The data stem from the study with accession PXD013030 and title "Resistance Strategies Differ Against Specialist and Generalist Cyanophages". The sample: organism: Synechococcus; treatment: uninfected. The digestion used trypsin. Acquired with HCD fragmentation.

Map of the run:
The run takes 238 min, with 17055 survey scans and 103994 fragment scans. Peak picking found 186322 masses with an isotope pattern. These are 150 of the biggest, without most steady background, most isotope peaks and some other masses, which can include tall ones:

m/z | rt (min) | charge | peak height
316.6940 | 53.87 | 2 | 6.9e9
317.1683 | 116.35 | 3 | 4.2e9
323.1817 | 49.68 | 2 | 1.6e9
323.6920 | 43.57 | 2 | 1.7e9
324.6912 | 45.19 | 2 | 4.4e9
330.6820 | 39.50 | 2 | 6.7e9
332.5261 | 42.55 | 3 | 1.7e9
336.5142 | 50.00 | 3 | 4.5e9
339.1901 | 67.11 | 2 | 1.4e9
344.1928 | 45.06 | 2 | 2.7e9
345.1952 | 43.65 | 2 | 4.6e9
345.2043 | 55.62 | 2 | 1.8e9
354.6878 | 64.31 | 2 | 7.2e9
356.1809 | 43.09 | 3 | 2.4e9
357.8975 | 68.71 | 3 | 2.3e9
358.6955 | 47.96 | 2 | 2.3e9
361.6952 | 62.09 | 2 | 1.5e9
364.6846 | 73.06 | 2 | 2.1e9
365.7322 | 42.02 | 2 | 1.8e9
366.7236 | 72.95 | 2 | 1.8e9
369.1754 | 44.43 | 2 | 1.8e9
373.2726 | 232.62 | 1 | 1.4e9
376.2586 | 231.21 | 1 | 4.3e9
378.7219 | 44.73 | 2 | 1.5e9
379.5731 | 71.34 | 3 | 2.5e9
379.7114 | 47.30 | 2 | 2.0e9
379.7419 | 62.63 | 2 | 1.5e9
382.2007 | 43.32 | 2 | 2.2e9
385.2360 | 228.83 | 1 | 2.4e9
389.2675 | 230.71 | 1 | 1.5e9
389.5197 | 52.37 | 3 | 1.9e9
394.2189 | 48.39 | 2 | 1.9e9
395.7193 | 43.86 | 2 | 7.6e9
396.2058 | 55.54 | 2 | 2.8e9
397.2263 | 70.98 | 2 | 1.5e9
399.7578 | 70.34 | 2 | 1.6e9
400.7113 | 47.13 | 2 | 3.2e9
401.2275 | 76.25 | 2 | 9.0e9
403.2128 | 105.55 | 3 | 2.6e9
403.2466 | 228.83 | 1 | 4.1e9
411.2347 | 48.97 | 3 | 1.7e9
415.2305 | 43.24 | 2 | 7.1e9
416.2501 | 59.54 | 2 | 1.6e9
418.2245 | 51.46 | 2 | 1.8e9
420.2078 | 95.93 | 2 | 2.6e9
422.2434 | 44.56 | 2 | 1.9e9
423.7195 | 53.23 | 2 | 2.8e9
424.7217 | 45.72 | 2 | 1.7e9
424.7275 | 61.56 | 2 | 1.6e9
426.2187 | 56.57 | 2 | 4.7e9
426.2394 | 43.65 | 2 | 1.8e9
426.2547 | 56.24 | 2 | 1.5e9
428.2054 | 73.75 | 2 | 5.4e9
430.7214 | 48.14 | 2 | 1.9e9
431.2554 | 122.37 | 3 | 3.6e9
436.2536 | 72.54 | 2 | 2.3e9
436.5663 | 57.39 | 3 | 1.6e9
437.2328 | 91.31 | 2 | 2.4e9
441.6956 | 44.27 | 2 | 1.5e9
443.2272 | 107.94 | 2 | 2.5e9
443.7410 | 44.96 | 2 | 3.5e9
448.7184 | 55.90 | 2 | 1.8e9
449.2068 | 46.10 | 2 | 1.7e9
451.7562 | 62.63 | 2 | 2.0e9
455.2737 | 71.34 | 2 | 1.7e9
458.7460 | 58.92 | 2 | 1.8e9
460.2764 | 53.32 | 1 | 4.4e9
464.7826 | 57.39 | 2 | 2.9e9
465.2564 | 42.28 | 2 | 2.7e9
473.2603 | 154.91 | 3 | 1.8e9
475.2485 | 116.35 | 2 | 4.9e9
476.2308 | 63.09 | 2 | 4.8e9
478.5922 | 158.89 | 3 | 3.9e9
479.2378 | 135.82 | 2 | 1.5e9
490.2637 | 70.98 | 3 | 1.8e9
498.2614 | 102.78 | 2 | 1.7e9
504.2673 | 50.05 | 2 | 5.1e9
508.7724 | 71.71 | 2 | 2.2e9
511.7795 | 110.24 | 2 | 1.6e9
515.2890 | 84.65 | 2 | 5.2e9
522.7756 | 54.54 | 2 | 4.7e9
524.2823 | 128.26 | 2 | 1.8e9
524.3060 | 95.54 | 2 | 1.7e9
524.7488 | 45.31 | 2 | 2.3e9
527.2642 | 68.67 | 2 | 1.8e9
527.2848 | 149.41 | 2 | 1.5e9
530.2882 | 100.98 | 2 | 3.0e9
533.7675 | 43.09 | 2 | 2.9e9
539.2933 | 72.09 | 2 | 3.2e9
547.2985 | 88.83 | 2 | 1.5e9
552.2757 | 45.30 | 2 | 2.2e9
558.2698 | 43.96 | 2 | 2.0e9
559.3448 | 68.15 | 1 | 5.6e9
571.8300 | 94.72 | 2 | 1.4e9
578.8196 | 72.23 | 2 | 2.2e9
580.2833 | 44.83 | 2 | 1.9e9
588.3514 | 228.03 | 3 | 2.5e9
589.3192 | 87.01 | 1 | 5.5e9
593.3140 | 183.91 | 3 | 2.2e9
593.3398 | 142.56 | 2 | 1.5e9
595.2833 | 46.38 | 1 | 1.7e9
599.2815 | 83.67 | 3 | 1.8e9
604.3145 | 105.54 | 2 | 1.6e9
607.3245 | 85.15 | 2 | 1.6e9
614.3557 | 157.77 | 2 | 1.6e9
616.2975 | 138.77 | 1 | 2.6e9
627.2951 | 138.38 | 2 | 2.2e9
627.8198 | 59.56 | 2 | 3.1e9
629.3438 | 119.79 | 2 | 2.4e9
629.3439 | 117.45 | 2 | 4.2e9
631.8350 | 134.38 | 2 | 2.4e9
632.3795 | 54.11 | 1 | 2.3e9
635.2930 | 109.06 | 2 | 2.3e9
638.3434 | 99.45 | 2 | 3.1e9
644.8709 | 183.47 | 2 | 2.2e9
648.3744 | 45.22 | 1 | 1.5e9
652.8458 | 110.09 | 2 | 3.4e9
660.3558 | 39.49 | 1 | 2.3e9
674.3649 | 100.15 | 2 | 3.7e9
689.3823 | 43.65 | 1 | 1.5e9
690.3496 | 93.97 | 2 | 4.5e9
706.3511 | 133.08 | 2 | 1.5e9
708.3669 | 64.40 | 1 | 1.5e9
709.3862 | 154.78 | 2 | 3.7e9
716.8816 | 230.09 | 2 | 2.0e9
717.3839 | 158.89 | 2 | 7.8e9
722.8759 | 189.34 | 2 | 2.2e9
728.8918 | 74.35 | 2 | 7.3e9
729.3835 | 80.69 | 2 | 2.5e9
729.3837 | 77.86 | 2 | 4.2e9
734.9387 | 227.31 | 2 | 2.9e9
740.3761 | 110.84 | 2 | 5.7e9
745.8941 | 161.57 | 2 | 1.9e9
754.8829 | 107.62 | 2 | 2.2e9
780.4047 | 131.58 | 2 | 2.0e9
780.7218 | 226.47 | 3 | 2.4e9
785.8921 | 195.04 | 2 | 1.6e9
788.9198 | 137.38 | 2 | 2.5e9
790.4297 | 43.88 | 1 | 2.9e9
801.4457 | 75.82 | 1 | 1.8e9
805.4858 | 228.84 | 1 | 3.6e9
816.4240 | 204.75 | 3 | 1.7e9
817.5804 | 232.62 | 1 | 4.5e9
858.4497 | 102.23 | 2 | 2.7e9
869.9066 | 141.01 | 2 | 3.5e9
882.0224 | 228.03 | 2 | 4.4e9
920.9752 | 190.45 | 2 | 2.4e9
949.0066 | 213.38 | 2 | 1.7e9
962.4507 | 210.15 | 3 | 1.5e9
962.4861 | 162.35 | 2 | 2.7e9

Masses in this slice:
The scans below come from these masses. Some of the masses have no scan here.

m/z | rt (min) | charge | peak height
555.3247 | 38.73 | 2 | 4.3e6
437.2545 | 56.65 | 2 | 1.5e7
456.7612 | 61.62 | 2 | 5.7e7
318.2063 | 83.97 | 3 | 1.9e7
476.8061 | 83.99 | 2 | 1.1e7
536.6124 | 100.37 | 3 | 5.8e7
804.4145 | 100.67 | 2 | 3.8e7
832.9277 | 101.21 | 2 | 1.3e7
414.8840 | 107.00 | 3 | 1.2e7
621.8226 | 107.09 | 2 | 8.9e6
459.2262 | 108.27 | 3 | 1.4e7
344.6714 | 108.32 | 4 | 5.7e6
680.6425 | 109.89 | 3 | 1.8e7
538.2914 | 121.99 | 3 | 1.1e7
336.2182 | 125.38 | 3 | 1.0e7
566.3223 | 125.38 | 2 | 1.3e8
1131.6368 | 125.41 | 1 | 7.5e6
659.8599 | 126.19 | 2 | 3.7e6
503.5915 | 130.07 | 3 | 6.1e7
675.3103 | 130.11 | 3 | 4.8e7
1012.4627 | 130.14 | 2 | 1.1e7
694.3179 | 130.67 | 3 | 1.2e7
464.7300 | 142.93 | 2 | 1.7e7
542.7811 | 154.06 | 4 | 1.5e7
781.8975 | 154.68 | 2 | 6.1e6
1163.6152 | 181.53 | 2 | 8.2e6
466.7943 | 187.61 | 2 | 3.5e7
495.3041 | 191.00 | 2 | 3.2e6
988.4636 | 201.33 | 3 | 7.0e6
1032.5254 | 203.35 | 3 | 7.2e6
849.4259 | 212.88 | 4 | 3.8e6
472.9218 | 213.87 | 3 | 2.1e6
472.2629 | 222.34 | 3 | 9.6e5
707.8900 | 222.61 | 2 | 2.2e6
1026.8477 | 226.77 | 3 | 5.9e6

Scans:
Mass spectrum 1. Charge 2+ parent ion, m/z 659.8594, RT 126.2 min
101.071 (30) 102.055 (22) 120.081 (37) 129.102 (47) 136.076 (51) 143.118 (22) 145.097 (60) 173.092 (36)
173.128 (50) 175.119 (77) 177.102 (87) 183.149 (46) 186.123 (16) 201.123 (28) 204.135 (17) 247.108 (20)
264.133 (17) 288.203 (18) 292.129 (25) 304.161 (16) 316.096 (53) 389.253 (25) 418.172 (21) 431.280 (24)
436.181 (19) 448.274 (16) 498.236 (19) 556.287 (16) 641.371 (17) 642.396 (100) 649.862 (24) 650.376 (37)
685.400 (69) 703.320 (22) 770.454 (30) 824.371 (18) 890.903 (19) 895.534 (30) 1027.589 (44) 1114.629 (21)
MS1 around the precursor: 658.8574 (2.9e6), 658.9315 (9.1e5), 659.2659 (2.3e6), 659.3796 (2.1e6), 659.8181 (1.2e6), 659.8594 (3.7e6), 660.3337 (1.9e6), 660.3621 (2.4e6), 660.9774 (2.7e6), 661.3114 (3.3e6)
Proposed sequence: (cam)-FSGSLQPGVTLR
Estimated probability: 85%
Runners-up: none close
Marked peaks: 175.119 = y1 | 288.203 = y2 | 389.253 = y3 | 642.396 = y6 | 770.454 = y7 | 1027.589 = y10 | 1114.629 = y11 | 292.129 = b2 | 436.181 = b4 | 418.172 = b4-18 | 177.102 = a1 | 264.133 = a2 | 101.071 = immonium Q | 120.081 = immonium F

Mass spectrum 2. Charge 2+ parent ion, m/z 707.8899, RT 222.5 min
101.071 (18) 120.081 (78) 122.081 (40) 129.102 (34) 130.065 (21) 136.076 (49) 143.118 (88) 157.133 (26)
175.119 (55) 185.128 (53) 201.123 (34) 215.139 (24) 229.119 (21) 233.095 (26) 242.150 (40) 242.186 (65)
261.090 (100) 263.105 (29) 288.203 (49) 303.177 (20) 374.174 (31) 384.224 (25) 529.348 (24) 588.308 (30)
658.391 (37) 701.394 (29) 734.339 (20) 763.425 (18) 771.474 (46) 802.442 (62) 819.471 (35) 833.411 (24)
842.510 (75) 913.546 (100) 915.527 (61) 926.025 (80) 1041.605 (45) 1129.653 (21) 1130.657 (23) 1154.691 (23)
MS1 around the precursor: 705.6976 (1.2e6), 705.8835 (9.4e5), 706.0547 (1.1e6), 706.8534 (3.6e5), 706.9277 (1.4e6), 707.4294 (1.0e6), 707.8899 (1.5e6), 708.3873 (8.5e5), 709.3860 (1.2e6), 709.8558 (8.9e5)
Proposed sequence: MELQAALELLQR
Estimated probability: 99%
Runners-up: none close
Marked peaks: 175.119 = y1 | 303.177 = y2 | 529.348 = y4 | 658.391 = y5 | 771.474 = y6 | 842.510 = y7 | 913.546 = y8 | 1041.605 = y9 | 1154.691 = y10 | 261.090 = b2 | 374.174 = b3 | 233.095 = a2 | 384.224 = int. LQAA | 101.071 = immonium Q
Probable second peptide in the scan: LAVTLLTIANDIR [z=2] - 185.128 = b2 | 288.203 = y2 | 588.308 = y5 | 701.394 = y6 | 802.442 = y7 | 915.527 = y8 | 1129.653 = y10

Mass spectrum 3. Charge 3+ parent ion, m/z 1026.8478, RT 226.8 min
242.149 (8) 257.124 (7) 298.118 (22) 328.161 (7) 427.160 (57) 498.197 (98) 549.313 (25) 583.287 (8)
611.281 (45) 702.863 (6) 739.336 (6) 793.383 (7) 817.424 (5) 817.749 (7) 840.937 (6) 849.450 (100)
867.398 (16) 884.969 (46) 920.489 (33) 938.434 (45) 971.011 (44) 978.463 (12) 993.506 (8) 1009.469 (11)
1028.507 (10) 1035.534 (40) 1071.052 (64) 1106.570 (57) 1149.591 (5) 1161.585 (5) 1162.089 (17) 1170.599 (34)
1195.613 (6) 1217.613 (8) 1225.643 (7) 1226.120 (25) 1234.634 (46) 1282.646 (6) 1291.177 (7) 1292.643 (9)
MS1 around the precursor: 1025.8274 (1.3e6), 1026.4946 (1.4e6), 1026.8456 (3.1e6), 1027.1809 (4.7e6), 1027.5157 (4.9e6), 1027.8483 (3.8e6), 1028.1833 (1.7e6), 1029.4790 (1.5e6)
Proposed sequence: (pyro)-QWEAIQQAAETAAPPVLLNRDEDFINR
Estimated probability: 99%
Runners-up: none close
Marked peaks: 549.313 = y4 | 793.383 = y6 | 702.863 = y11(2+) | 849.450 = y14(2+) | 884.969 = y15(2+) | 920.489 = y16(2+) | 971.011 = y17(2+) | 1035.534 = y18(2+) | 1071.052 = y19(2+) | 1106.570 = y20(2+) | 1170.599 = y21(2+) | 1234.634 = y22(2+) | 1291.177 = y23(2+) | 298.118 = b2 | 427.160 = b3 | 498.197 = b4 | 611.281 = b5 | 739.336 = b6 | 867.398 = b7 | 938.434 = b8 | 1009.469 = b9 | 840.937 = y14-17(2+) | 1161.585 = y21-18(2+) | 1162.089 = y21-17(2+) | 1226.120 = y22-17(2+) | 1282.646 = y23-17(2+) | 583.287 = a5 | 242.149 = int. IQ | 257.124 = int. QQ | 328.161 = int. QQA

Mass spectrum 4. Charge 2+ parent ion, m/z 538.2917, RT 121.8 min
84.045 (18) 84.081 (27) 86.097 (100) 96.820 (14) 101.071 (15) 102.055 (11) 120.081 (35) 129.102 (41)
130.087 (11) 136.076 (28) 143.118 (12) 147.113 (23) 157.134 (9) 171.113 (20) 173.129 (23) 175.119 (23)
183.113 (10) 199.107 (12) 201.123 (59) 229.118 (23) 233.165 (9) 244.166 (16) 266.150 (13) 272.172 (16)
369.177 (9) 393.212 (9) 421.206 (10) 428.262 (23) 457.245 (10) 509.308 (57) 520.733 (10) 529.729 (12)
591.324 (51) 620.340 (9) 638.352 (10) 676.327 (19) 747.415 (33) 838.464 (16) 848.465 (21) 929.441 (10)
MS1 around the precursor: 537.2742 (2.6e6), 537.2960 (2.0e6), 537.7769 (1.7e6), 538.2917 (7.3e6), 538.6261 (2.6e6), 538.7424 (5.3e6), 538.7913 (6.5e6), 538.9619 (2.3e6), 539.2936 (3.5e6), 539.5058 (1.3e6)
Proposed sequence: no peptide assigned

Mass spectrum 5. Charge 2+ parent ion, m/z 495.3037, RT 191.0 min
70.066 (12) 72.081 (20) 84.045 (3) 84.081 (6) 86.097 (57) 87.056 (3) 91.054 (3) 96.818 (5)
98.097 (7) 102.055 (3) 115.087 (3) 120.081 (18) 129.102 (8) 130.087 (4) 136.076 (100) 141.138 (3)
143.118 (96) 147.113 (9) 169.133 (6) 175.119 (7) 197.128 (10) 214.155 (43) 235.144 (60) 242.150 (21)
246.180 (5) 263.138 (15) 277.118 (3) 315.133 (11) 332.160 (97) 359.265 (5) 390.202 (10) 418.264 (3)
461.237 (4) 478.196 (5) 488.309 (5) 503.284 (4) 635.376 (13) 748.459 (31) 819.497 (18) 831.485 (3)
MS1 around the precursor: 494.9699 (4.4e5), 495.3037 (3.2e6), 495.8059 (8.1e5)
Proposed sequence: (cam)-LALFELVK
Estimated probability: 85%
Runners-up: none close
Marked peaks: 147.113 = y1 | 246.180 = y2 | 359.265 = y3 | 488.309 = y4 | 635.376 = y5 | 748.459 = y6 | 819.497 = y7 | 242.150 = b2 | 129.102 = y1-18 | 130.087 = y1-17 | 143.118 = a1 | 214.155 = a2 | 277.118 = int. FE | 390.202 = int. LFE | 461.237 = int. ALFE | 503.284 = int. LFEL | 72.081 = immonium V | 84.045 = immonium E-18 | 84.081 = immonium K-17 | 86.097 = immonium L/I | 102.055 = immonium E | 120.081 = immonium F

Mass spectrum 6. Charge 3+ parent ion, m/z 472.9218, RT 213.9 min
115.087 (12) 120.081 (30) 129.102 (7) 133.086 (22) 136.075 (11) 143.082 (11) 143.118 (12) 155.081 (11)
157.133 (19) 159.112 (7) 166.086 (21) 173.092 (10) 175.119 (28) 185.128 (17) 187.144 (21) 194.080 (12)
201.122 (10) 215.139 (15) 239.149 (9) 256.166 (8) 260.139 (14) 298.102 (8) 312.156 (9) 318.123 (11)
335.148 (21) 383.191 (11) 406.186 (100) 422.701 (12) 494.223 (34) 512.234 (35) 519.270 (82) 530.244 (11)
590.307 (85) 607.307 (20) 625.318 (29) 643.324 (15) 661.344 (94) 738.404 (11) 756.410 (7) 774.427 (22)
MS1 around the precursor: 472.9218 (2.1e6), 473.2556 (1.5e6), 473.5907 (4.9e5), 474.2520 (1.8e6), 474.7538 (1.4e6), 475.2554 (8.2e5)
Proposed sequence: EADLTLLAALAC(cam)R
Estimated probability: 99%
Runners-up: none close
Marked peaks: 175.119 = y1 | 335.148 = y2 | 406.186 = y3 | 519.270 = y4 | 260.139 = y4(2+) | 590.307 = y5 | 661.344 = y6 | 774.427 = y7 | 530.244 = b5 | 643.324 = b6 | 756.410 = b7 | 318.123 = y2-17 | 298.102 = b3-18 | 512.234 = b5-18 | 625.318 = b6-18 | 738.404 = b7-18 | 173.092 = a2 | 115.087 = int. AA-28 | 143.082 = int. AA | 157.133 = int. LA-28 | 185.128 = int. LA | 187.144 = int. LT-28 | 215.139 = int. LT | 256.166 = int. LAA

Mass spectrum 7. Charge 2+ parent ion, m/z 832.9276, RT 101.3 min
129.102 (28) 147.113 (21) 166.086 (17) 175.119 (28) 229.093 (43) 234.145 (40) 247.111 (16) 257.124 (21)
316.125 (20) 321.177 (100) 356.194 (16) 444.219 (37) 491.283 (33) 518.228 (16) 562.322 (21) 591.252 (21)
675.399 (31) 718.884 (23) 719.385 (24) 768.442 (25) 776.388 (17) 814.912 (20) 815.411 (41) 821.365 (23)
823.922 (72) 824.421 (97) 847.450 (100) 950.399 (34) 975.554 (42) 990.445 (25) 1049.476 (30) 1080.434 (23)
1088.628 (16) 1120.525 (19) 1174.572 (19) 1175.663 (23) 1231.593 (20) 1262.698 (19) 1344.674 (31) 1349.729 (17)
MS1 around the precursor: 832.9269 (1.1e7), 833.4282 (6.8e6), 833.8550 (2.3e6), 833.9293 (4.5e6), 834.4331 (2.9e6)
Proposed sequence: (cam)-GNSSSSLKGDLAGISSK
Estimated probability: 55%
Runners-up: none close
Marked peaks: 147.113 = y1 | 234.145 = y2 | 321.177 = y3 | 491.283 = y5 | 562.322 = y6 | 675.399 = y7 | 847.450 = y9 | 975.554 = y10 | 1088.628 = y11 | 1175.663 = y12 | 1262.698 = y13 | 1349.729 = y14 | 718.884 = y15(2+) | 229.093 = b2 | 316.125 = b3 | 990.445 = b10 | 1174.572 = b12 | 1231.593 = b13 | 1344.674 = b14 | 129.102 = y1-18 | 823.922 = precursor-18(2+) | 824.421 = precursor-17(2+) | 719.385 = y15(2+) isotope

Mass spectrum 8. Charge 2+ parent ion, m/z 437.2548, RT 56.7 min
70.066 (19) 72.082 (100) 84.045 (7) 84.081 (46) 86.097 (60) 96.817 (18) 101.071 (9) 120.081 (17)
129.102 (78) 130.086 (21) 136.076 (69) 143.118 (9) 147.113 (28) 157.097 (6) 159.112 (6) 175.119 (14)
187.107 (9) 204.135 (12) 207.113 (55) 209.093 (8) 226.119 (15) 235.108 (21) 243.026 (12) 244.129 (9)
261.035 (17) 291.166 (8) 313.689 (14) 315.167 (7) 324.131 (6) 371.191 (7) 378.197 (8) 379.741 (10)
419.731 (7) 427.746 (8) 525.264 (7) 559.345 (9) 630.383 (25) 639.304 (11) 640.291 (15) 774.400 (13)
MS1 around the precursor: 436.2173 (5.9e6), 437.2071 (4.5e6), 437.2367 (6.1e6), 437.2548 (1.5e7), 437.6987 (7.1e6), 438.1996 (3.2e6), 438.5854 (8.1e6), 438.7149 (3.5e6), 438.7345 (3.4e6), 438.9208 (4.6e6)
Proposed sequence: DKALDAIK
Estimated probability: 99%
Runners-up: none close
Marked peaks: 147.113 = y1 | 559.345 = y5 | 630.383 = y6 | 379.741 = y7(2+) | 244.129 = b2 | 315.167 = b3 | 129.102 = y1-18 | 130.086 = y1-17 | 226.119 = b2-18 | 525.264 = b5-18 | 371.191 = int. ALDA | 84.081 = immonium K-17 | 86.097 = immonium L/I

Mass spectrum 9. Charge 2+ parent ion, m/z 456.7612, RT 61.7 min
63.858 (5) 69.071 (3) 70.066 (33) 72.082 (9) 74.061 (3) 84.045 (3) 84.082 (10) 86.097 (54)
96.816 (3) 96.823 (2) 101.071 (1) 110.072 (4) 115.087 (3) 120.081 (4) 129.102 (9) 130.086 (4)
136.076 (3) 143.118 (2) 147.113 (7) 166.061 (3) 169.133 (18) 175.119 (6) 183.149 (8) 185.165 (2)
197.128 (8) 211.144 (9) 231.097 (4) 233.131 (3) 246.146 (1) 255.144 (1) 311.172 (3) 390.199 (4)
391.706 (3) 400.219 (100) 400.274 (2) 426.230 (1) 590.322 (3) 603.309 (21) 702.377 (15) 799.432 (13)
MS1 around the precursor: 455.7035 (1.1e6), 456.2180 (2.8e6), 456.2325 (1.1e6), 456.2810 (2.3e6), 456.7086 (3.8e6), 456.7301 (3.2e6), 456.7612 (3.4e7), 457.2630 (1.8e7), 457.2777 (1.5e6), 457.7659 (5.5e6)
Proposed sequence: IPVNVNEK
Estimated probability: 99%
Runners-up: none close
Marked peaks: 147.113 = y1 | 390.199 = y3 | 603.309 = y5 | 702.377 = y6 | 799.432 = y7 | 400.219 = y7(2+) | 211.144 = b2 | 129.102 = y1-18 | 130.086 = y1-17 | 391.706 = y7-17(2+) | 183.149 = a2 | 169.133 = int. PV-28 | 197.128 = int. PV | 311.172 = int. PVN | 70.066 = immonium P | 72.082 = immonium V | 84.045 = immonium E-18 | 84.082 = immonium K-17 | 86.097 = immonium L/I

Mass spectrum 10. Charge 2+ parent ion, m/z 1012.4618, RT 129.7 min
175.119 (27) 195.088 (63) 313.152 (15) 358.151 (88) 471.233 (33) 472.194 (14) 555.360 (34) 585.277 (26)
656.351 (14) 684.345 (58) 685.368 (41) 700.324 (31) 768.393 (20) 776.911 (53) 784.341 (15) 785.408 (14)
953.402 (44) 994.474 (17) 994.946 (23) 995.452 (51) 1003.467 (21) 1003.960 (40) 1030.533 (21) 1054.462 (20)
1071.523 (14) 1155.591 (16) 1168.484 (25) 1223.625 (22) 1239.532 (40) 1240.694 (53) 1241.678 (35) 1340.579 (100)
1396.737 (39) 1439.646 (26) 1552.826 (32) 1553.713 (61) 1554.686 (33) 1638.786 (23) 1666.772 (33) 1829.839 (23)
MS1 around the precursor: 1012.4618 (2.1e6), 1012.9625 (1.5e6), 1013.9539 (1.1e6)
Proposed sequence: GHYLNVTANTPEEMYER
Estimated probability: 99%
Runners-up: none close
Marked peaks: 175.119 = y1 | 953.402 = y7 | 1168.484 = y9 | 1239.532 = y10 | 1340.579 = y11 | 1439.646 = y12 | 1666.772 = y14 | 1829.839 = y15 | 195.088 = b2 | 358.151 = b3 | 471.233 = b4 | 585.277 = b5 | 684.345 = b6 | 1071.523 = b10 | 656.351 = a6 | 313.152 = int. NTP

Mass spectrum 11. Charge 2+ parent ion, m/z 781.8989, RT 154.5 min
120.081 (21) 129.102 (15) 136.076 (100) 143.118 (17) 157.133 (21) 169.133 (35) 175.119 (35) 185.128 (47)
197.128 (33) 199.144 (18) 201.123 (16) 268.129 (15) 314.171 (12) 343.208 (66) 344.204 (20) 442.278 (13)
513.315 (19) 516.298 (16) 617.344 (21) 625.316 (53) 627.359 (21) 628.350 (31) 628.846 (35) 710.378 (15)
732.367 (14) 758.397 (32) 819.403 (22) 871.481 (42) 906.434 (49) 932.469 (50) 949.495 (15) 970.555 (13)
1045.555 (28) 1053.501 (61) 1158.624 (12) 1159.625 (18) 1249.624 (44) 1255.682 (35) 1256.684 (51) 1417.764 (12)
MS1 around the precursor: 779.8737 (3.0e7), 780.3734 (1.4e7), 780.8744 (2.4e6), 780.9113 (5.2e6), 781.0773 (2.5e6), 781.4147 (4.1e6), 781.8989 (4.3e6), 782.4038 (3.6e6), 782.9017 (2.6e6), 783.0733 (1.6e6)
Proposed sequence: LAEPVFSSDTPMIR
Estimated probability: 99%
Runners-up: none close
Marked peaks: 175.119 = y1 | 516.298 = y4 | 617.344 = y5 | 732.367 = y6 | 819.403 = y7 | 906.434 = y8 | 1053.501 = y9 | 1249.624 = y11 | 625.316 = y11(2+) | 185.128 = b2 | 314.171 = b3 | 157.133 = a2 | 120.081 = immonium F

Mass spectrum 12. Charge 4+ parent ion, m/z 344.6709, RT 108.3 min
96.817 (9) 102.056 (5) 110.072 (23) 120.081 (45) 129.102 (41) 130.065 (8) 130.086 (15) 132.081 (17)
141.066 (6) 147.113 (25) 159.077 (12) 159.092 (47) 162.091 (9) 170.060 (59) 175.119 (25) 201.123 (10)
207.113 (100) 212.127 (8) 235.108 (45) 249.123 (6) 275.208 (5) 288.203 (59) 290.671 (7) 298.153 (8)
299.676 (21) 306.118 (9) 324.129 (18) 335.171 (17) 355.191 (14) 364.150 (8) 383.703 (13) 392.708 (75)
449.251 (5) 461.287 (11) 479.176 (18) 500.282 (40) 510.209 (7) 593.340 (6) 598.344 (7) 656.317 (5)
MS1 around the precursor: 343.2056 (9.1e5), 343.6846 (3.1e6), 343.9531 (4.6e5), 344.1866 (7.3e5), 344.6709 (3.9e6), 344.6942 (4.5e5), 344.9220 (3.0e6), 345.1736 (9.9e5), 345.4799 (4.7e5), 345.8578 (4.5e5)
Proposed sequence: SFEDLGEHWKK
Estimated probability: 99%
Runners-up: none close
Marked peaks: 147.113 = y1 | 275.208 = y2 | 461.287 = y3 | 598.344 = y4 | 299.676 = y4(2+) | 392.708 = y6(2+) | 449.251 = y7(2+) | 235.108 = b2 | 364.150 = b3 | 479.176 = b4 | 129.102 = y1-18 | 130.086 = y1-17 | 355.191 = y5-18(2+) | 383.703 = y6-18(2+) | 207.113 = a2 | 306.118 = int. GEH-18 | 324.129 = int. GEH | 510.209 = int. GEHW | 102.056 = immonium E | 110.072 = immonium H | 120.081 = immonium F | 159.092 = immonium W

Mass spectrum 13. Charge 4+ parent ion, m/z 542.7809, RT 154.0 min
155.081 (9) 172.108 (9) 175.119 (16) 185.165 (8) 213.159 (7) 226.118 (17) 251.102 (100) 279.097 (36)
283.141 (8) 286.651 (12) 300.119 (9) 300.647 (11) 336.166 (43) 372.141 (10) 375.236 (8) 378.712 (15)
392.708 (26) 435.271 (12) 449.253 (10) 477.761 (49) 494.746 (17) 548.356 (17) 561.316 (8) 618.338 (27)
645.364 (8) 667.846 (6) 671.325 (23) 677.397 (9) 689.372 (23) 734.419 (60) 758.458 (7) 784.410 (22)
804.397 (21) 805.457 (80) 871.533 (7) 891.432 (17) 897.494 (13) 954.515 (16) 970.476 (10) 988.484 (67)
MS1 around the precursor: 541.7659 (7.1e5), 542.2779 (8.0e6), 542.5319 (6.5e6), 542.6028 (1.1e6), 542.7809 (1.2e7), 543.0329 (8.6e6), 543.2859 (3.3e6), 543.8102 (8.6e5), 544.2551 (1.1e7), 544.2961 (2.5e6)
Proposed sequence: HDHPLAILGPQPSDAGWTVR picked at isotope +1
Estimated probability: 98%
Runners-up: none close
Marked peaks: 175.119 = y1 | 375.236 = y3 | 561.316 = y4 | 618.338 = y5 | 689.372 = y6 | 804.397 = y7 | 891.432 = y8 | 988.484 = y9 | 494.746 = y9(2+) | 300.647 = b5(2+) | 671.325 = b6 | 336.166 = b6(2+) | 784.410 = b7 | 392.708 = b7(2+) | 897.494 = b8 | 449.253 = b8(2+) | 954.515 = b9 | 477.761 = b9(2+) | 970.476 = y9-18 | 372.141 = b3-18 | 155.081 = int. GP | 226.118 = int. PQ | 283.141 = int. GPQ | 300.119 = int. PSD

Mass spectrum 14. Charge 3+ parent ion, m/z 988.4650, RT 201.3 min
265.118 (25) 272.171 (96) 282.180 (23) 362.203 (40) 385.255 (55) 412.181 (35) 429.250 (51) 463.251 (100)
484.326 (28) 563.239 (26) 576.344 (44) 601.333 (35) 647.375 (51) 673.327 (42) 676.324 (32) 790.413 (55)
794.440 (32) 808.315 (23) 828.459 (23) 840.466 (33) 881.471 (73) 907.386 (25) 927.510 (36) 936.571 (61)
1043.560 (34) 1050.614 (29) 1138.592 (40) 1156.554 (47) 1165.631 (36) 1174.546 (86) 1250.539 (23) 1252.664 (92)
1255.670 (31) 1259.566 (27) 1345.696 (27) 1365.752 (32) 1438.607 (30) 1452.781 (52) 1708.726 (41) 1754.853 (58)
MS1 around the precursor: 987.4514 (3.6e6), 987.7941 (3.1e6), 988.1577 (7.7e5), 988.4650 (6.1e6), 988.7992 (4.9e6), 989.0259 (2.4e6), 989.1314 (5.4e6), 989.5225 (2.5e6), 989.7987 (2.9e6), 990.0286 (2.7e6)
Proposed sequence: DGSLSAQWEHTVLVTSDGC(cam)EILTDRGD picked at isotope +2
Estimated probability: 60%
Runners-up: none close
Marked peaks: 563.239 = y5 | 676.324 = y6 | 1250.539 = y11 | 1438.607 = y13

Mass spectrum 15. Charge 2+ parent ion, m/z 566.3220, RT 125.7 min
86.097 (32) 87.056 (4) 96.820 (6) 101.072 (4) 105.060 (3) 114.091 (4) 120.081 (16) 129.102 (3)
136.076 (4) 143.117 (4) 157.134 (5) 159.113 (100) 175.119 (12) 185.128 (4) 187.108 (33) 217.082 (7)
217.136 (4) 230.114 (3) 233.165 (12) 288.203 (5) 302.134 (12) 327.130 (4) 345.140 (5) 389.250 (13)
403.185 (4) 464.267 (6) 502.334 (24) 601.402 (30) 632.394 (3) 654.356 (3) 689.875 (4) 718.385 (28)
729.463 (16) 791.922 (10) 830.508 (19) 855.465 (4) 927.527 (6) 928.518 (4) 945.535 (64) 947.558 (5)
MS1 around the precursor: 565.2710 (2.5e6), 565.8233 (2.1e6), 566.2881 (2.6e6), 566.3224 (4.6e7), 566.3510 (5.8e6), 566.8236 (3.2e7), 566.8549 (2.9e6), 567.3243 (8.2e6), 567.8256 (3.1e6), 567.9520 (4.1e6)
Proposed sequence: SVDTQVLTLR
Estimated probability: 99%
Runners-up: none close
Marked peaks: 175.119 = y1 | 288.203 = y2 | 389.250 = y3 | 502.334 = y4 | 601.402 = y5 | 729.463 = y6 | 830.508 = y7 | 945.535 = y8 | 187.108 = b2 | 302.134 = b3 | 403.185 = b4 | 927.527 = y8-18 | 928.518 = y8-17 | 464.267 = y8-18(2+) | 159.113 = a2 | 217.082 = int. DT | 230.114 = int. TQ | 327.130 = int. DTQ-18 | 345.140 = int. DTQ | 86.097 = immonium L/I | 101.072 = immonium Q

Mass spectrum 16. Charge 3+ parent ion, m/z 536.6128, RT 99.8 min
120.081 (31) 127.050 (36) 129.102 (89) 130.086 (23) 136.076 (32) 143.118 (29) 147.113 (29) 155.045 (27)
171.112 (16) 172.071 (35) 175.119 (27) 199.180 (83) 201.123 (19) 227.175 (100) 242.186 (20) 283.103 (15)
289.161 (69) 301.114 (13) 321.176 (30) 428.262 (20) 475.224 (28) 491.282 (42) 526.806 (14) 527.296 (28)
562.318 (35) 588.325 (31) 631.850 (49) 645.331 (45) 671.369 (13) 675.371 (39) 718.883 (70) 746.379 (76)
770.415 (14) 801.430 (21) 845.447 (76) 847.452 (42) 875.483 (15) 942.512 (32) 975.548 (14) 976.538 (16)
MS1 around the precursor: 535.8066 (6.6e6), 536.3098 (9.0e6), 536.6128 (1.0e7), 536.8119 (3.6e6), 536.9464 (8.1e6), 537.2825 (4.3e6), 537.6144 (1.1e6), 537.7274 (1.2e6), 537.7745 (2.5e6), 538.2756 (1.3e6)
Proposed sequence: GNSSSSLKGDLAGISSK
Estimated probability: 99%
Runners-up: none close
Marked peaks: 147.113 = y1 | 321.176 = y3 | 491.282 = y5 | 562.318 = y6 | 847.452 = y9 | 975.548 = y10 | 631.850 = y13(2+) | 675.371 = y14(2+) | 718.883 = y15(2+) | 172.071 = b2 | 129.102 = y1-18 | 130.086 = y1-17 | 155.045 = b2-17

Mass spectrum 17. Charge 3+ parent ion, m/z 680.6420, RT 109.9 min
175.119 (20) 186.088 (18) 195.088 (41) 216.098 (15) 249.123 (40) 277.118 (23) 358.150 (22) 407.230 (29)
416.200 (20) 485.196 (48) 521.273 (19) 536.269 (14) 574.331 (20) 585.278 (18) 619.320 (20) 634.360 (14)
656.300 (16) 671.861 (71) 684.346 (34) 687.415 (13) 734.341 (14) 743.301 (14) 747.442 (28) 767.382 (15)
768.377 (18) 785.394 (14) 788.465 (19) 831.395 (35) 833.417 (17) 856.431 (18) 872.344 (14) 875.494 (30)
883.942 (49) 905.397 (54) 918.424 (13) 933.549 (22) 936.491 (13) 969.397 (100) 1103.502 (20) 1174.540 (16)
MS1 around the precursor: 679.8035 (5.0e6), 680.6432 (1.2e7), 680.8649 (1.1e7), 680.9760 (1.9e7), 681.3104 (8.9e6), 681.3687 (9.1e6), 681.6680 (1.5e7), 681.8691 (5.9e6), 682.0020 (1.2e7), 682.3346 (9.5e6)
Against scan 10, this peptide measures about 16.00 Da heavier. The peaks in common include that scan's b2, b3, b5, b6 and y1. Shifted by that mass: that scan's y7 to 969.397.
Proposed sequence: GHYLNVTANTPEEM(ox)YER
Estimated probability: 99%
Runners-up: none close
Marked peaks: 175.119 = y1 | 743.301 = y5 | 872.344 = y6 | 969.397 = y7 | 195.088 = b2 | 358.150 = b3 | 585.278 = b5 | 684.346 = b6 | 785.394 = b7 | 856.431 = b8 | 536.269 = b10(2+) | 905.397 = y7-64 | 767.382 = b7-18

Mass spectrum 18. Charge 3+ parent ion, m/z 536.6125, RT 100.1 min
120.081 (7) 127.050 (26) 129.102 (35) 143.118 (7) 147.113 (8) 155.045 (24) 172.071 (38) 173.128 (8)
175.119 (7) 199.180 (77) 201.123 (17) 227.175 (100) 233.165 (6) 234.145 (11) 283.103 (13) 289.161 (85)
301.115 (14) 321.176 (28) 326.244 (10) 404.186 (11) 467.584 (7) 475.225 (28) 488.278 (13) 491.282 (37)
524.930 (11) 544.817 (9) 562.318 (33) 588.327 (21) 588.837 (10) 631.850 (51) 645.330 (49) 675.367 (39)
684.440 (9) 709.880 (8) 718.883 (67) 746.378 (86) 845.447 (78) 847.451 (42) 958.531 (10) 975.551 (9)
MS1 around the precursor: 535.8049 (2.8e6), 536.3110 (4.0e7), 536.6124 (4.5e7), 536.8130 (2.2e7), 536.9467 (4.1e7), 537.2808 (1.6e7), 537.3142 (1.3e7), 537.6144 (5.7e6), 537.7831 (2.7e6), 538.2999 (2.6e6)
The same precursor as scan 16 and at about the same time. Shared peaks include scan 16's y3, y5, y6, y9, y10, y13(2+), y14(2+) and y15(2+).
Proposed sequence: GNSSSSLKGDLAGISSK
Estimated probability: 99%
Runners-up: none close
Marked peaks: 147.113 = y1 | 234.145 = y2 | 321.176 = y3 | 491.282 = y5 | 562.318 = y6 | 847.451 = y9 | 975.551 = y10 | 488.278 = y10(2+) | 544.817 = y11(2+) | 631.850 = y13(2+) | 675.367 = y14(2+) | 718.883 = y15(2+) | 172.071 = b2 | 129.102 = y1-18 | 709.880 = y15-18(2+) | 155.045 = b2-17

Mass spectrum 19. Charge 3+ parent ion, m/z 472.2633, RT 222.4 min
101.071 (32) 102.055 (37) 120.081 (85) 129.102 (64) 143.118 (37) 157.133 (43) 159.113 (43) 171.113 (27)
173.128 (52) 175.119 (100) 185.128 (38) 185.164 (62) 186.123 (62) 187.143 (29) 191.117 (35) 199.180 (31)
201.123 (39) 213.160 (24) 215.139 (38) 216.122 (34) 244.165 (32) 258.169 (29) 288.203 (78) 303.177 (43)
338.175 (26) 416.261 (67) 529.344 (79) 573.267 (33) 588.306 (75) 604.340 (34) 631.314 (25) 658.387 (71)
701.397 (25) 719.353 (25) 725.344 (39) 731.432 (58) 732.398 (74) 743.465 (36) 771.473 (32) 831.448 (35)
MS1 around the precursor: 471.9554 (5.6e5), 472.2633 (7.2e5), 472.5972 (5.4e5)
Same neutral mass as scan 2, in a different charge state and at about the same time. Recurring here: scan 2's y1, y2, y4, y5 and y6.
Proposed sequence: MELQAALELLQR
Estimated probability: 99%
Runners-up: none close
Marked peaks: 175.119 = y1 | 303.177 = y2 | 416.261 = y3 | 529.344 = y4 | 658.387 = y5 | 771.473 = y6 | 573.267 = b5 | 101.071 = immonium Q | 102.055 = immonium E

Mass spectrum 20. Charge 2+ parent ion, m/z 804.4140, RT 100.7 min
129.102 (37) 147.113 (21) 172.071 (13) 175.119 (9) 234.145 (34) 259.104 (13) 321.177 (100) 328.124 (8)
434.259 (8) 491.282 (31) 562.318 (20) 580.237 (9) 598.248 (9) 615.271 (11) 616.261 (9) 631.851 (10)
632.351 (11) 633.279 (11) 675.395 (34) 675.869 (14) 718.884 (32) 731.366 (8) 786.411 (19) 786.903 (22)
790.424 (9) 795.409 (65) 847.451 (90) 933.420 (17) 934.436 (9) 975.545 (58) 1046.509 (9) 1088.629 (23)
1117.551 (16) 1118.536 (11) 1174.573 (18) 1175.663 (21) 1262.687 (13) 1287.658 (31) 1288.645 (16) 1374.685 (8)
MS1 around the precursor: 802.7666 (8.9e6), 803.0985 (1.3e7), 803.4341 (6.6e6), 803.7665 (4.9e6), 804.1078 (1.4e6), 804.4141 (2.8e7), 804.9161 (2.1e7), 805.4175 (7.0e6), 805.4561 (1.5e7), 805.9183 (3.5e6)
The same neutral mass as scan 18, in a different charge state. Shared peaks include that scan's y2, y3, y5, y6, y9, y10, y13(2+) and y15(2+).
Proposed sequence: GNSSSSLKGDLAGISSK
Estimated probability: 99%
Runners-up: none close
Marked peaks: 147.113 = y1 | 234.145 = y2 | 321.177 = y3 | 434.259 = y4 | 491.282 = y5 | 562.318 = y6 | 790.424 = y8 | 847.451 = y9 | 975.545 = y10 | 1088.629 = y11 | 1175.663 = y12 | 1262.687 = y13 | 631.851 = y13(2+) | 718.884 = y15(2+) | 172.071 = b2 | 259.104 = b3 | 633.279 = b7 | 933.420 = b10 | 1046.509 = b11 | 1117.551 = b12 | 1174.573 = b13 | 1287.658 = b14 | 1374.685 = b15 | 731.366 = b16(2+) | 129.102 = y1-18 | 328.124 = b4-18 | 615.271 = b7-18 | 616.261 = b7-17 | 795.409 = precursor-18(2+) | 632.351 = y13(2+) isotope

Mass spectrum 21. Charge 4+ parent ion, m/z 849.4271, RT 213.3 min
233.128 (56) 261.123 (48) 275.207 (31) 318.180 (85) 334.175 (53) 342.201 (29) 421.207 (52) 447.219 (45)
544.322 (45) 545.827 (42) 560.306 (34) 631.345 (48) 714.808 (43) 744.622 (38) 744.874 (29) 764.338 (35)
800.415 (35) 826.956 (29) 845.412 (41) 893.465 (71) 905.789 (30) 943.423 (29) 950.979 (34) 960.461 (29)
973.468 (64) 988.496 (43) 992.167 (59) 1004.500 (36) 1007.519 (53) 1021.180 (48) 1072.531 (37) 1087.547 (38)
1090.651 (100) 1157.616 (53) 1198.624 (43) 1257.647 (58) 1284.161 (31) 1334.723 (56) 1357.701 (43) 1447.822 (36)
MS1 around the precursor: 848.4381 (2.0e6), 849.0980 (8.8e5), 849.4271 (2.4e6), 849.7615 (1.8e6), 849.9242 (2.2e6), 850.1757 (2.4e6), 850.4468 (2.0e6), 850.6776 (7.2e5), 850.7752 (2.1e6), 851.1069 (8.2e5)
Proposed sequence: GYISPYFATDTERM(ox)EAVLDEPYILLTDKK
Estimated probability: 90%
Runners-up: none close
Marked peaks: 275.207 = y2 | 1090.651 = y9 | 545.827 = y9(2+) | 1334.723 = y11 | 1447.822 = y12 | 1284.161 = y22(2+) | 1357.701 = y23(2+) | 992.167 = y25(3+) | 1021.180 = y26(3+) | 334.175 = b3 | 421.207 = b4

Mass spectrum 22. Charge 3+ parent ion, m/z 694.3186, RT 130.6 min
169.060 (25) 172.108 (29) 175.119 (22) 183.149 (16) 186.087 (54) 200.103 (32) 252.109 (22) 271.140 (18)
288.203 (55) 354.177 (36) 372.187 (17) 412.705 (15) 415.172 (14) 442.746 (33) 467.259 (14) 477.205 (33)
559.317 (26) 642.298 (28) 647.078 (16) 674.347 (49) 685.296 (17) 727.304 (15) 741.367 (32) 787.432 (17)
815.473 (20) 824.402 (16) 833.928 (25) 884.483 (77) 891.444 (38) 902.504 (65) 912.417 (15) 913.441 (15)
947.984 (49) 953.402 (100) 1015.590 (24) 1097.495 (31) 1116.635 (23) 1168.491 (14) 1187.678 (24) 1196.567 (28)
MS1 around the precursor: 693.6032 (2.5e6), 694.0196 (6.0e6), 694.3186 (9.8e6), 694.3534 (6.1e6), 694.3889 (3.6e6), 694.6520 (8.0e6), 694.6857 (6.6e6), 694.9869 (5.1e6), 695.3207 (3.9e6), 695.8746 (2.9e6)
Proposed sequence: GH(cam)YLNVTANTPEEMYER
Estimated probability: 45%
Runners-up: (cam)-GHYLNVTANTPEEMYER 25%
The fragments leave the site open.
Marked peaks under the best match: 175.119 = y1 | 727.304 = y5 | 953.402 = y7 | 477.205 = y7(2+) | 1168.491 = y9 | 252.109 = b2 | 415.172 = b3 | 642.298 = b5 | 741.367 = b6 | 824.402 = b7-18 | 412.705 = b7-18(2+)

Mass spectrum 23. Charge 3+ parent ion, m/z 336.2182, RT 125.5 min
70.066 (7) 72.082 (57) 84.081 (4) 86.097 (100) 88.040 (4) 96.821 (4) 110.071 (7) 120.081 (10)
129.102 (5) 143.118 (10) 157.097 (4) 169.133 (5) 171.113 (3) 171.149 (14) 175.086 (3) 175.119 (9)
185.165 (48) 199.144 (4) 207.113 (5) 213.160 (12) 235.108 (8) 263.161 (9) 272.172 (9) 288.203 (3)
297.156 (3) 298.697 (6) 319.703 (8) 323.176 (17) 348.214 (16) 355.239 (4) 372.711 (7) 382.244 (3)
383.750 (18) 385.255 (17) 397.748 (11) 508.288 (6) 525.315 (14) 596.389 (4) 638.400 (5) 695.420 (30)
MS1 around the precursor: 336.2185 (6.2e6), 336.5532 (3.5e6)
Proposed sequence: unknown

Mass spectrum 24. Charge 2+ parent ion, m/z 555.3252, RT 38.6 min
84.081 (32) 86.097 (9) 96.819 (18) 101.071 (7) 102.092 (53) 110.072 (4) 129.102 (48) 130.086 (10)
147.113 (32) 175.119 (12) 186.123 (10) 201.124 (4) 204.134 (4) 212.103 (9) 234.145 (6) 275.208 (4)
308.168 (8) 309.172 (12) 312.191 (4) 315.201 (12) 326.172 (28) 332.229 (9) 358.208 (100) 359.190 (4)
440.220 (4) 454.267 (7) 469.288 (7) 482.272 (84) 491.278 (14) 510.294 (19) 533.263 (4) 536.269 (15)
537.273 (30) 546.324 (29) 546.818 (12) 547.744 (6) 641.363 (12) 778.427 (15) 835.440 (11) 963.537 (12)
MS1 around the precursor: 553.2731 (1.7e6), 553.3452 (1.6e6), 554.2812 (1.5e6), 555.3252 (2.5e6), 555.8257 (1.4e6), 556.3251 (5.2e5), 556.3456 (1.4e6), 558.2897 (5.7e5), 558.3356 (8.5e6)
Proposed sequence: ILREEHGKK
Estimated probability: 98%
Runners-up: none close
Marked peaks: 147.113 = y1 | 275.208 = y2 | 332.229 = y3 | 469.288 = y4 | 641.363 = b5 | 778.427 = b6 | 835.440 = b7 | 963.537 = b8 | 482.272 = b8(2+) | 129.102 = y1-18 | 130.086 = y1-17 | 315.201 = y3-17 | 546.324 = precursor-18(2+) | 84.081 = immonium K-17 | 86.097 = immonium L/I | 110.072 = immonium H

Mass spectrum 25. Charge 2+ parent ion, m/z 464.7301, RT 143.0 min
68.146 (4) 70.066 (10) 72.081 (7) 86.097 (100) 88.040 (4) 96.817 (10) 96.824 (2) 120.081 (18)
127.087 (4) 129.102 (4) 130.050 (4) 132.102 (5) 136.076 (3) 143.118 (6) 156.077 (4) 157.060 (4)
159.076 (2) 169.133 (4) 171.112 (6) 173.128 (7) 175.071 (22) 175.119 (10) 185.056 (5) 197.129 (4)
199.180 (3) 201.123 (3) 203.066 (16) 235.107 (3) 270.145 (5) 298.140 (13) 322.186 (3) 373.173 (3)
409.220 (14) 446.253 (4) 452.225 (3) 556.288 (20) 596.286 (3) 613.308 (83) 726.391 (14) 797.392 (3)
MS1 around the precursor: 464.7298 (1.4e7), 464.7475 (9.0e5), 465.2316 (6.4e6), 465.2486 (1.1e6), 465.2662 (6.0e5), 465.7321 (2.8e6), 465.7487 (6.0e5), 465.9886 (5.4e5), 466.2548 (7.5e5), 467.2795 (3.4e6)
Proposed sequence: DSLGFSFR
Estimated probability: 99%
Runners-up: none close
Marked peaks: 175.119 = y1 | 322.186 = y2 | 409.220 = y3 | 556.288 = y4 | 613.308 = y5 | 726.391 = y6 | 203.066 = b2 | 373.173 = b4 | 596.286 = y5-17 | 185.056 = b2-18 | 298.140 = b3-18 | 88.040 = a1 | 175.071 = a2 | 143.118 = int. LG-28 | 171.112 = int. LG | 173.128 = int. SL-28 | 201.123 = int. SL | 235.107 = int. FS | 86.097 = immonium L/I | 120.081 = immonium F

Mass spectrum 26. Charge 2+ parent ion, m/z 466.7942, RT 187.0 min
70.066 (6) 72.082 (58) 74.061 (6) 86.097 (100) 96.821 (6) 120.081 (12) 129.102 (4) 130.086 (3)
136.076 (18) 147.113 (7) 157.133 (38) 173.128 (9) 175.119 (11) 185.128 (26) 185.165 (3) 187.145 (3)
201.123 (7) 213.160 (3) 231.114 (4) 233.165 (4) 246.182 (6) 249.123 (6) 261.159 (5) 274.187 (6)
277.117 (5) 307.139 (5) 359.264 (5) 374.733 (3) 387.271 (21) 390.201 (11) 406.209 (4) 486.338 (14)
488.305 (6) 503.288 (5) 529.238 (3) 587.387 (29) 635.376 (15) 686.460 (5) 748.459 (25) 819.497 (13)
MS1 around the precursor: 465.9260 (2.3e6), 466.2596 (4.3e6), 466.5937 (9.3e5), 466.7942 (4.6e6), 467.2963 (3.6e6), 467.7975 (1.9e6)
Relative to scan 5, this peptide measures about 57.02 Da lighter. The peaks in common include scan 5's y1, y2, y3, y4, y5, y6 and y7. Moved by the same mass: scan 5's b2 to 185.128.
Proposed sequence: LALFELVK
Estimated probability: 99%
Runners-up: none close
Marked peaks: 147.113 = y1 | 246.182 = y2 | 359.264 = y3 | 488.305 = y4 | 635.376 = y5 | 748.459 = y6 | 374.733 = y6(2+) | 819.497 = y7 | 185.128 = b2 | 129.102 = y1-18 | 130.086 = y1-17 | 157.133 = a2 | 185.165 = int. LV-28 | 213.160 = int. LV | 233.165 = int. LF-28 | 249.123 = int. FE-28 | 261.159 = int. LF | 277.117 = int. FE | 390.201 = int. LFE | 503.288 = int. LFEL | 72.082 = immonium V | 86.097 = immonium L/I | 120.081 = immonium F

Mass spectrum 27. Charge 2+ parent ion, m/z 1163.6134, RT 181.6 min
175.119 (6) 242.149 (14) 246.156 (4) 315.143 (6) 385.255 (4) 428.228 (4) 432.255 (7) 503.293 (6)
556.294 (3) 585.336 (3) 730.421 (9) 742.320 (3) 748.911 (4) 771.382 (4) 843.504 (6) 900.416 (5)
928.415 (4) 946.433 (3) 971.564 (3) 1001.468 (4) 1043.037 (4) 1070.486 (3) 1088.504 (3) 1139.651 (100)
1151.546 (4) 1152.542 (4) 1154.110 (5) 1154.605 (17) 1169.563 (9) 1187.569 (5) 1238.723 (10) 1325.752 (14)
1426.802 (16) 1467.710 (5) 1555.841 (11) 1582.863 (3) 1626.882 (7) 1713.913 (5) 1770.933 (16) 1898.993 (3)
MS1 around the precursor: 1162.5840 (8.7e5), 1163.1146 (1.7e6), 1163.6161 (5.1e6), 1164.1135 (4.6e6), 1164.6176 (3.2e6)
Proposed sequence: LQWQGSAETSVPAQINLASVAR
Estimated probability: 99%
Runners-up: none close
Marked peaks: 175.119 = y1 | 246.156 = y2 | 432.255 = y4 | 503.293 = y5 | 730.421 = y7 | 843.504 = y8 | 971.564 = y9 | 1139.651 = y11 | 1238.723 = y12 | 1325.752 = y13 | 1426.802 = y14 | 1555.841 = y15 | 1626.882 = y16 | 1713.913 = y17 | 1770.933 = y18 | 1898.993 = y19 | 1043.037 = y20(2+) | 242.149 = b2 | 428.228 = b3 | 771.382 = b7 | 900.416 = b8 | 1001.468 = b9 | 1088.504 = b10 | 1187.569 = b11 | 1070.486 = b10-18 | 1169.563 = b11-18 | 1154.605 = precursor-18(2+) | 315.143 = int. QW

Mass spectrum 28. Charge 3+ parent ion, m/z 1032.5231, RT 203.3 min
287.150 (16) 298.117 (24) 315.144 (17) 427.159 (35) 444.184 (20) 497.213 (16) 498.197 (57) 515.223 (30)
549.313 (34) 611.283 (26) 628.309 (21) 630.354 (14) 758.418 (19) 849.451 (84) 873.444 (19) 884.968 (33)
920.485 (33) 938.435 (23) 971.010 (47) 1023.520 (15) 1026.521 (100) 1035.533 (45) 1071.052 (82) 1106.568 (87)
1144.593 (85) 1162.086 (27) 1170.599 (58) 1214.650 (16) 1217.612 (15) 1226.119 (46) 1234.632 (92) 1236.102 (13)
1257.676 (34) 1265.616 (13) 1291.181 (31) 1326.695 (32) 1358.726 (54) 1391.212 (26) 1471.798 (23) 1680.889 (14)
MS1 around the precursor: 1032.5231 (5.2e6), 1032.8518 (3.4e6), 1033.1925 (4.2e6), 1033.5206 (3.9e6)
Relative to scan 3, this peptide measures about 17.03 Da heavier. Recurring here: scan 3's y16(2+), y17(2+), y18(2+), y19(2+), y20(2+), y21(2+), y22(2+) and y23(2+). Shifted by that mass: scan 3's b2 to 315.144, b3 to 444.184, b4 to 515.223, b5 to 628.309.
Proposed sequence: QWEAIQQAAETAAPPVLLNRDEDFINR
Estimated probability: 99%
Runners-up: none close
Marked peaks: 549.313 = y4 | 849.451 = y14(2+) | 884.968 = y15(2+) | 920.485 = y16(2+) | 971.010 = y17(2+) | 1035.533 = y18(2+) | 1071.052 = y19(2+) | 1106.568 = y20(2+) | 1170.599 = y21(2+) | 1234.632 = y22(2+) | 1291.181 = y23(2+) | 1326.695 = y24(2+) | 1391.212 = y25(2+) | 315.144 = b2 | 444.184 = b3 | 515.223 = b4 | 628.309 = b5 | 1162.086 = y21-17(2+) | 1226.119 = y22-17(2+) | 298.117 = b2-17 | 427.159 = b3-17 | 497.213 = b4-18 | 498.197 = b4-17 | 611.283 = b5-17 | 938.435 = b8-17 | 1265.616 = b23-17(2+) | 287.150 = a2

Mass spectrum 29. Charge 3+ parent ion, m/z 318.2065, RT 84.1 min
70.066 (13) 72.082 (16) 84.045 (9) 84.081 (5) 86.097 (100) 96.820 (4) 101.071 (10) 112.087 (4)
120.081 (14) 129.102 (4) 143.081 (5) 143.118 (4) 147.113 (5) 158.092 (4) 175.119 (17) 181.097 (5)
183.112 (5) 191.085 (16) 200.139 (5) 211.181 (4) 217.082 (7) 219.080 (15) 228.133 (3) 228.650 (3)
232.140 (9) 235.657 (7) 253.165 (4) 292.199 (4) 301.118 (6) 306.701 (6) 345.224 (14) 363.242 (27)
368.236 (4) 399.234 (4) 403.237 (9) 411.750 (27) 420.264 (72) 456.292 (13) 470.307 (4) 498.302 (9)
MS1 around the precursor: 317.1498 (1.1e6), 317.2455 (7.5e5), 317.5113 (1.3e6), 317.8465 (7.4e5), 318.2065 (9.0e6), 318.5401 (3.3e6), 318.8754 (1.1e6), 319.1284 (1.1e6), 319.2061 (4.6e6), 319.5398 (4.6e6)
Proposed sequence: LNIRPALR
Estimated probability: 99%
Runners-up: none close
Marked peaks: 175.119 = y1 | 456.292 = y4 | 228.650 = y4(2+) | 306.701 = y5(2+) | 363.242 = y6(2+) | 420.264 = y7(2+) | 228.133 = b2 | 158.092 = y1-17 | 411.750 = y7-17(2+) | 200.139 = a2 | 70.066 = immonium P | 86.097 = immonium L/I | 112.087 = immonium R-17

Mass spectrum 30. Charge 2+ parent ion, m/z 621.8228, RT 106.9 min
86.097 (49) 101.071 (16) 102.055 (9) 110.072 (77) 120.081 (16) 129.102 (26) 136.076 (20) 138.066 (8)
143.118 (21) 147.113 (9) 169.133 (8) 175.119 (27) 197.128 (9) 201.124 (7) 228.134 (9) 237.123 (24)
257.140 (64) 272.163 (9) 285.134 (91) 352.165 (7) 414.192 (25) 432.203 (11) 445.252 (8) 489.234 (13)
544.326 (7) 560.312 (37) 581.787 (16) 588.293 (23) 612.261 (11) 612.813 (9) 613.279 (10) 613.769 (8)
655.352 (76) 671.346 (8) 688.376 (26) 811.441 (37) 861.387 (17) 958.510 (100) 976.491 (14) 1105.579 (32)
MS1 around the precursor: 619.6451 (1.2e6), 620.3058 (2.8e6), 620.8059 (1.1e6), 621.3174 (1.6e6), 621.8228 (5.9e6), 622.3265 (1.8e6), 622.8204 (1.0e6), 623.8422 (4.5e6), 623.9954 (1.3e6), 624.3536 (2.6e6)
Proposed sequence: HFFGVPGASAPR
Estimated probability: 99%
Runners-up: none close
Marked peaks: 175.119 = y1 | 655.352 = y7 | 811.441 = y9 | 958.510 = y10 | 1105.579 = y11 | 285.134 = b2 | 432.203 = b3 | 588.293 = b5 | 414.192 = b3-18 | 257.140 = a2 | 612.813 = precursor-18(2+) | 169.133 = int. VP-28 | 197.128 = int. VP | 352.165 = int. FFG | 110.072 = immonium H | 120.081 = immonium F

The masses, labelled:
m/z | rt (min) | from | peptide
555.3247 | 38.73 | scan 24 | ILREEHGKK
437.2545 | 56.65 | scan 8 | DKALDAIK
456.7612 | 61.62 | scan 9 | IPVNVNEK
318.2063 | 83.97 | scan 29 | LNIRPALR
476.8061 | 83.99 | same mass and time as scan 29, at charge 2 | LNIRPALR
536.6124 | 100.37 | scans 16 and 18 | GNSSSSLKGDLAGISSK
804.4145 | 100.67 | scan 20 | GNSSSSLKGDLAGISSK
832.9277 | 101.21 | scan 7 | (cam)-GNSSSSLKGDLAGISSK (uncertain)
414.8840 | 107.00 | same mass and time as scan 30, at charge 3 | HFFGVPGASAPR
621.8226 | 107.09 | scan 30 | HFFGVPGASAPR
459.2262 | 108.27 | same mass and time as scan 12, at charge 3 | SFEDLGEHWKK
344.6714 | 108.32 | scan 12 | SFEDLGEHWKK
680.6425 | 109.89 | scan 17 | GHYLNVTANTPEEM(ox)YER
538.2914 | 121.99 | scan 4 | not assigned
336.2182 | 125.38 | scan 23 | not assigned
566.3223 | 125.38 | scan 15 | SVDTQVLTLR
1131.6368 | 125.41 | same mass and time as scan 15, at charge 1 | SVDTQVLTLR
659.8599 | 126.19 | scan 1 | (cam)-FSGSLQPGVTLR
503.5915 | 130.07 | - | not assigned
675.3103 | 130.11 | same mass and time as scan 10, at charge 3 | GHYLNVTANTPEEMYER
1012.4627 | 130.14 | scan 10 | GHYLNVTANTPEEMYER
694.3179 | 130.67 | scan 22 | GH(cam)YLNVTANTPEEMYER (only a guess)
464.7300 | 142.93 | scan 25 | DSLGFSFR
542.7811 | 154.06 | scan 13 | HDHPLAILGPQPSDAGWTVR picked at isotope +1
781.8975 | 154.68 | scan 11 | LAEPVFSSDTPMIR
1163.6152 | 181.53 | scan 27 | LQWQGSAETSVPAQINLASVAR
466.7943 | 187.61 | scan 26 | LALFELVK
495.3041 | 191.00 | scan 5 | (cam)-LALFELVK
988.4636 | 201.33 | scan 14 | DGSLSAQWEHTVLVTSDGC(cam)EILTDRGD picked at isotope +2 (uncertain)
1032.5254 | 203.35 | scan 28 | QWEAIQQAAETAAPPVLLNRDEDFINR
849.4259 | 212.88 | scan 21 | GYISPYFATDTERM(ox)EAVLDEPYILLTDKK
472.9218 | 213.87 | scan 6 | EADLTLLAALAC(cam)R
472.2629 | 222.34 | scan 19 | MELQAALELLQR
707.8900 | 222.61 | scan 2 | MELQAALELLQR
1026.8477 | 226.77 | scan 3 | (pyro)-QWEAIQQAAETAAPPVLLNRDEDFINR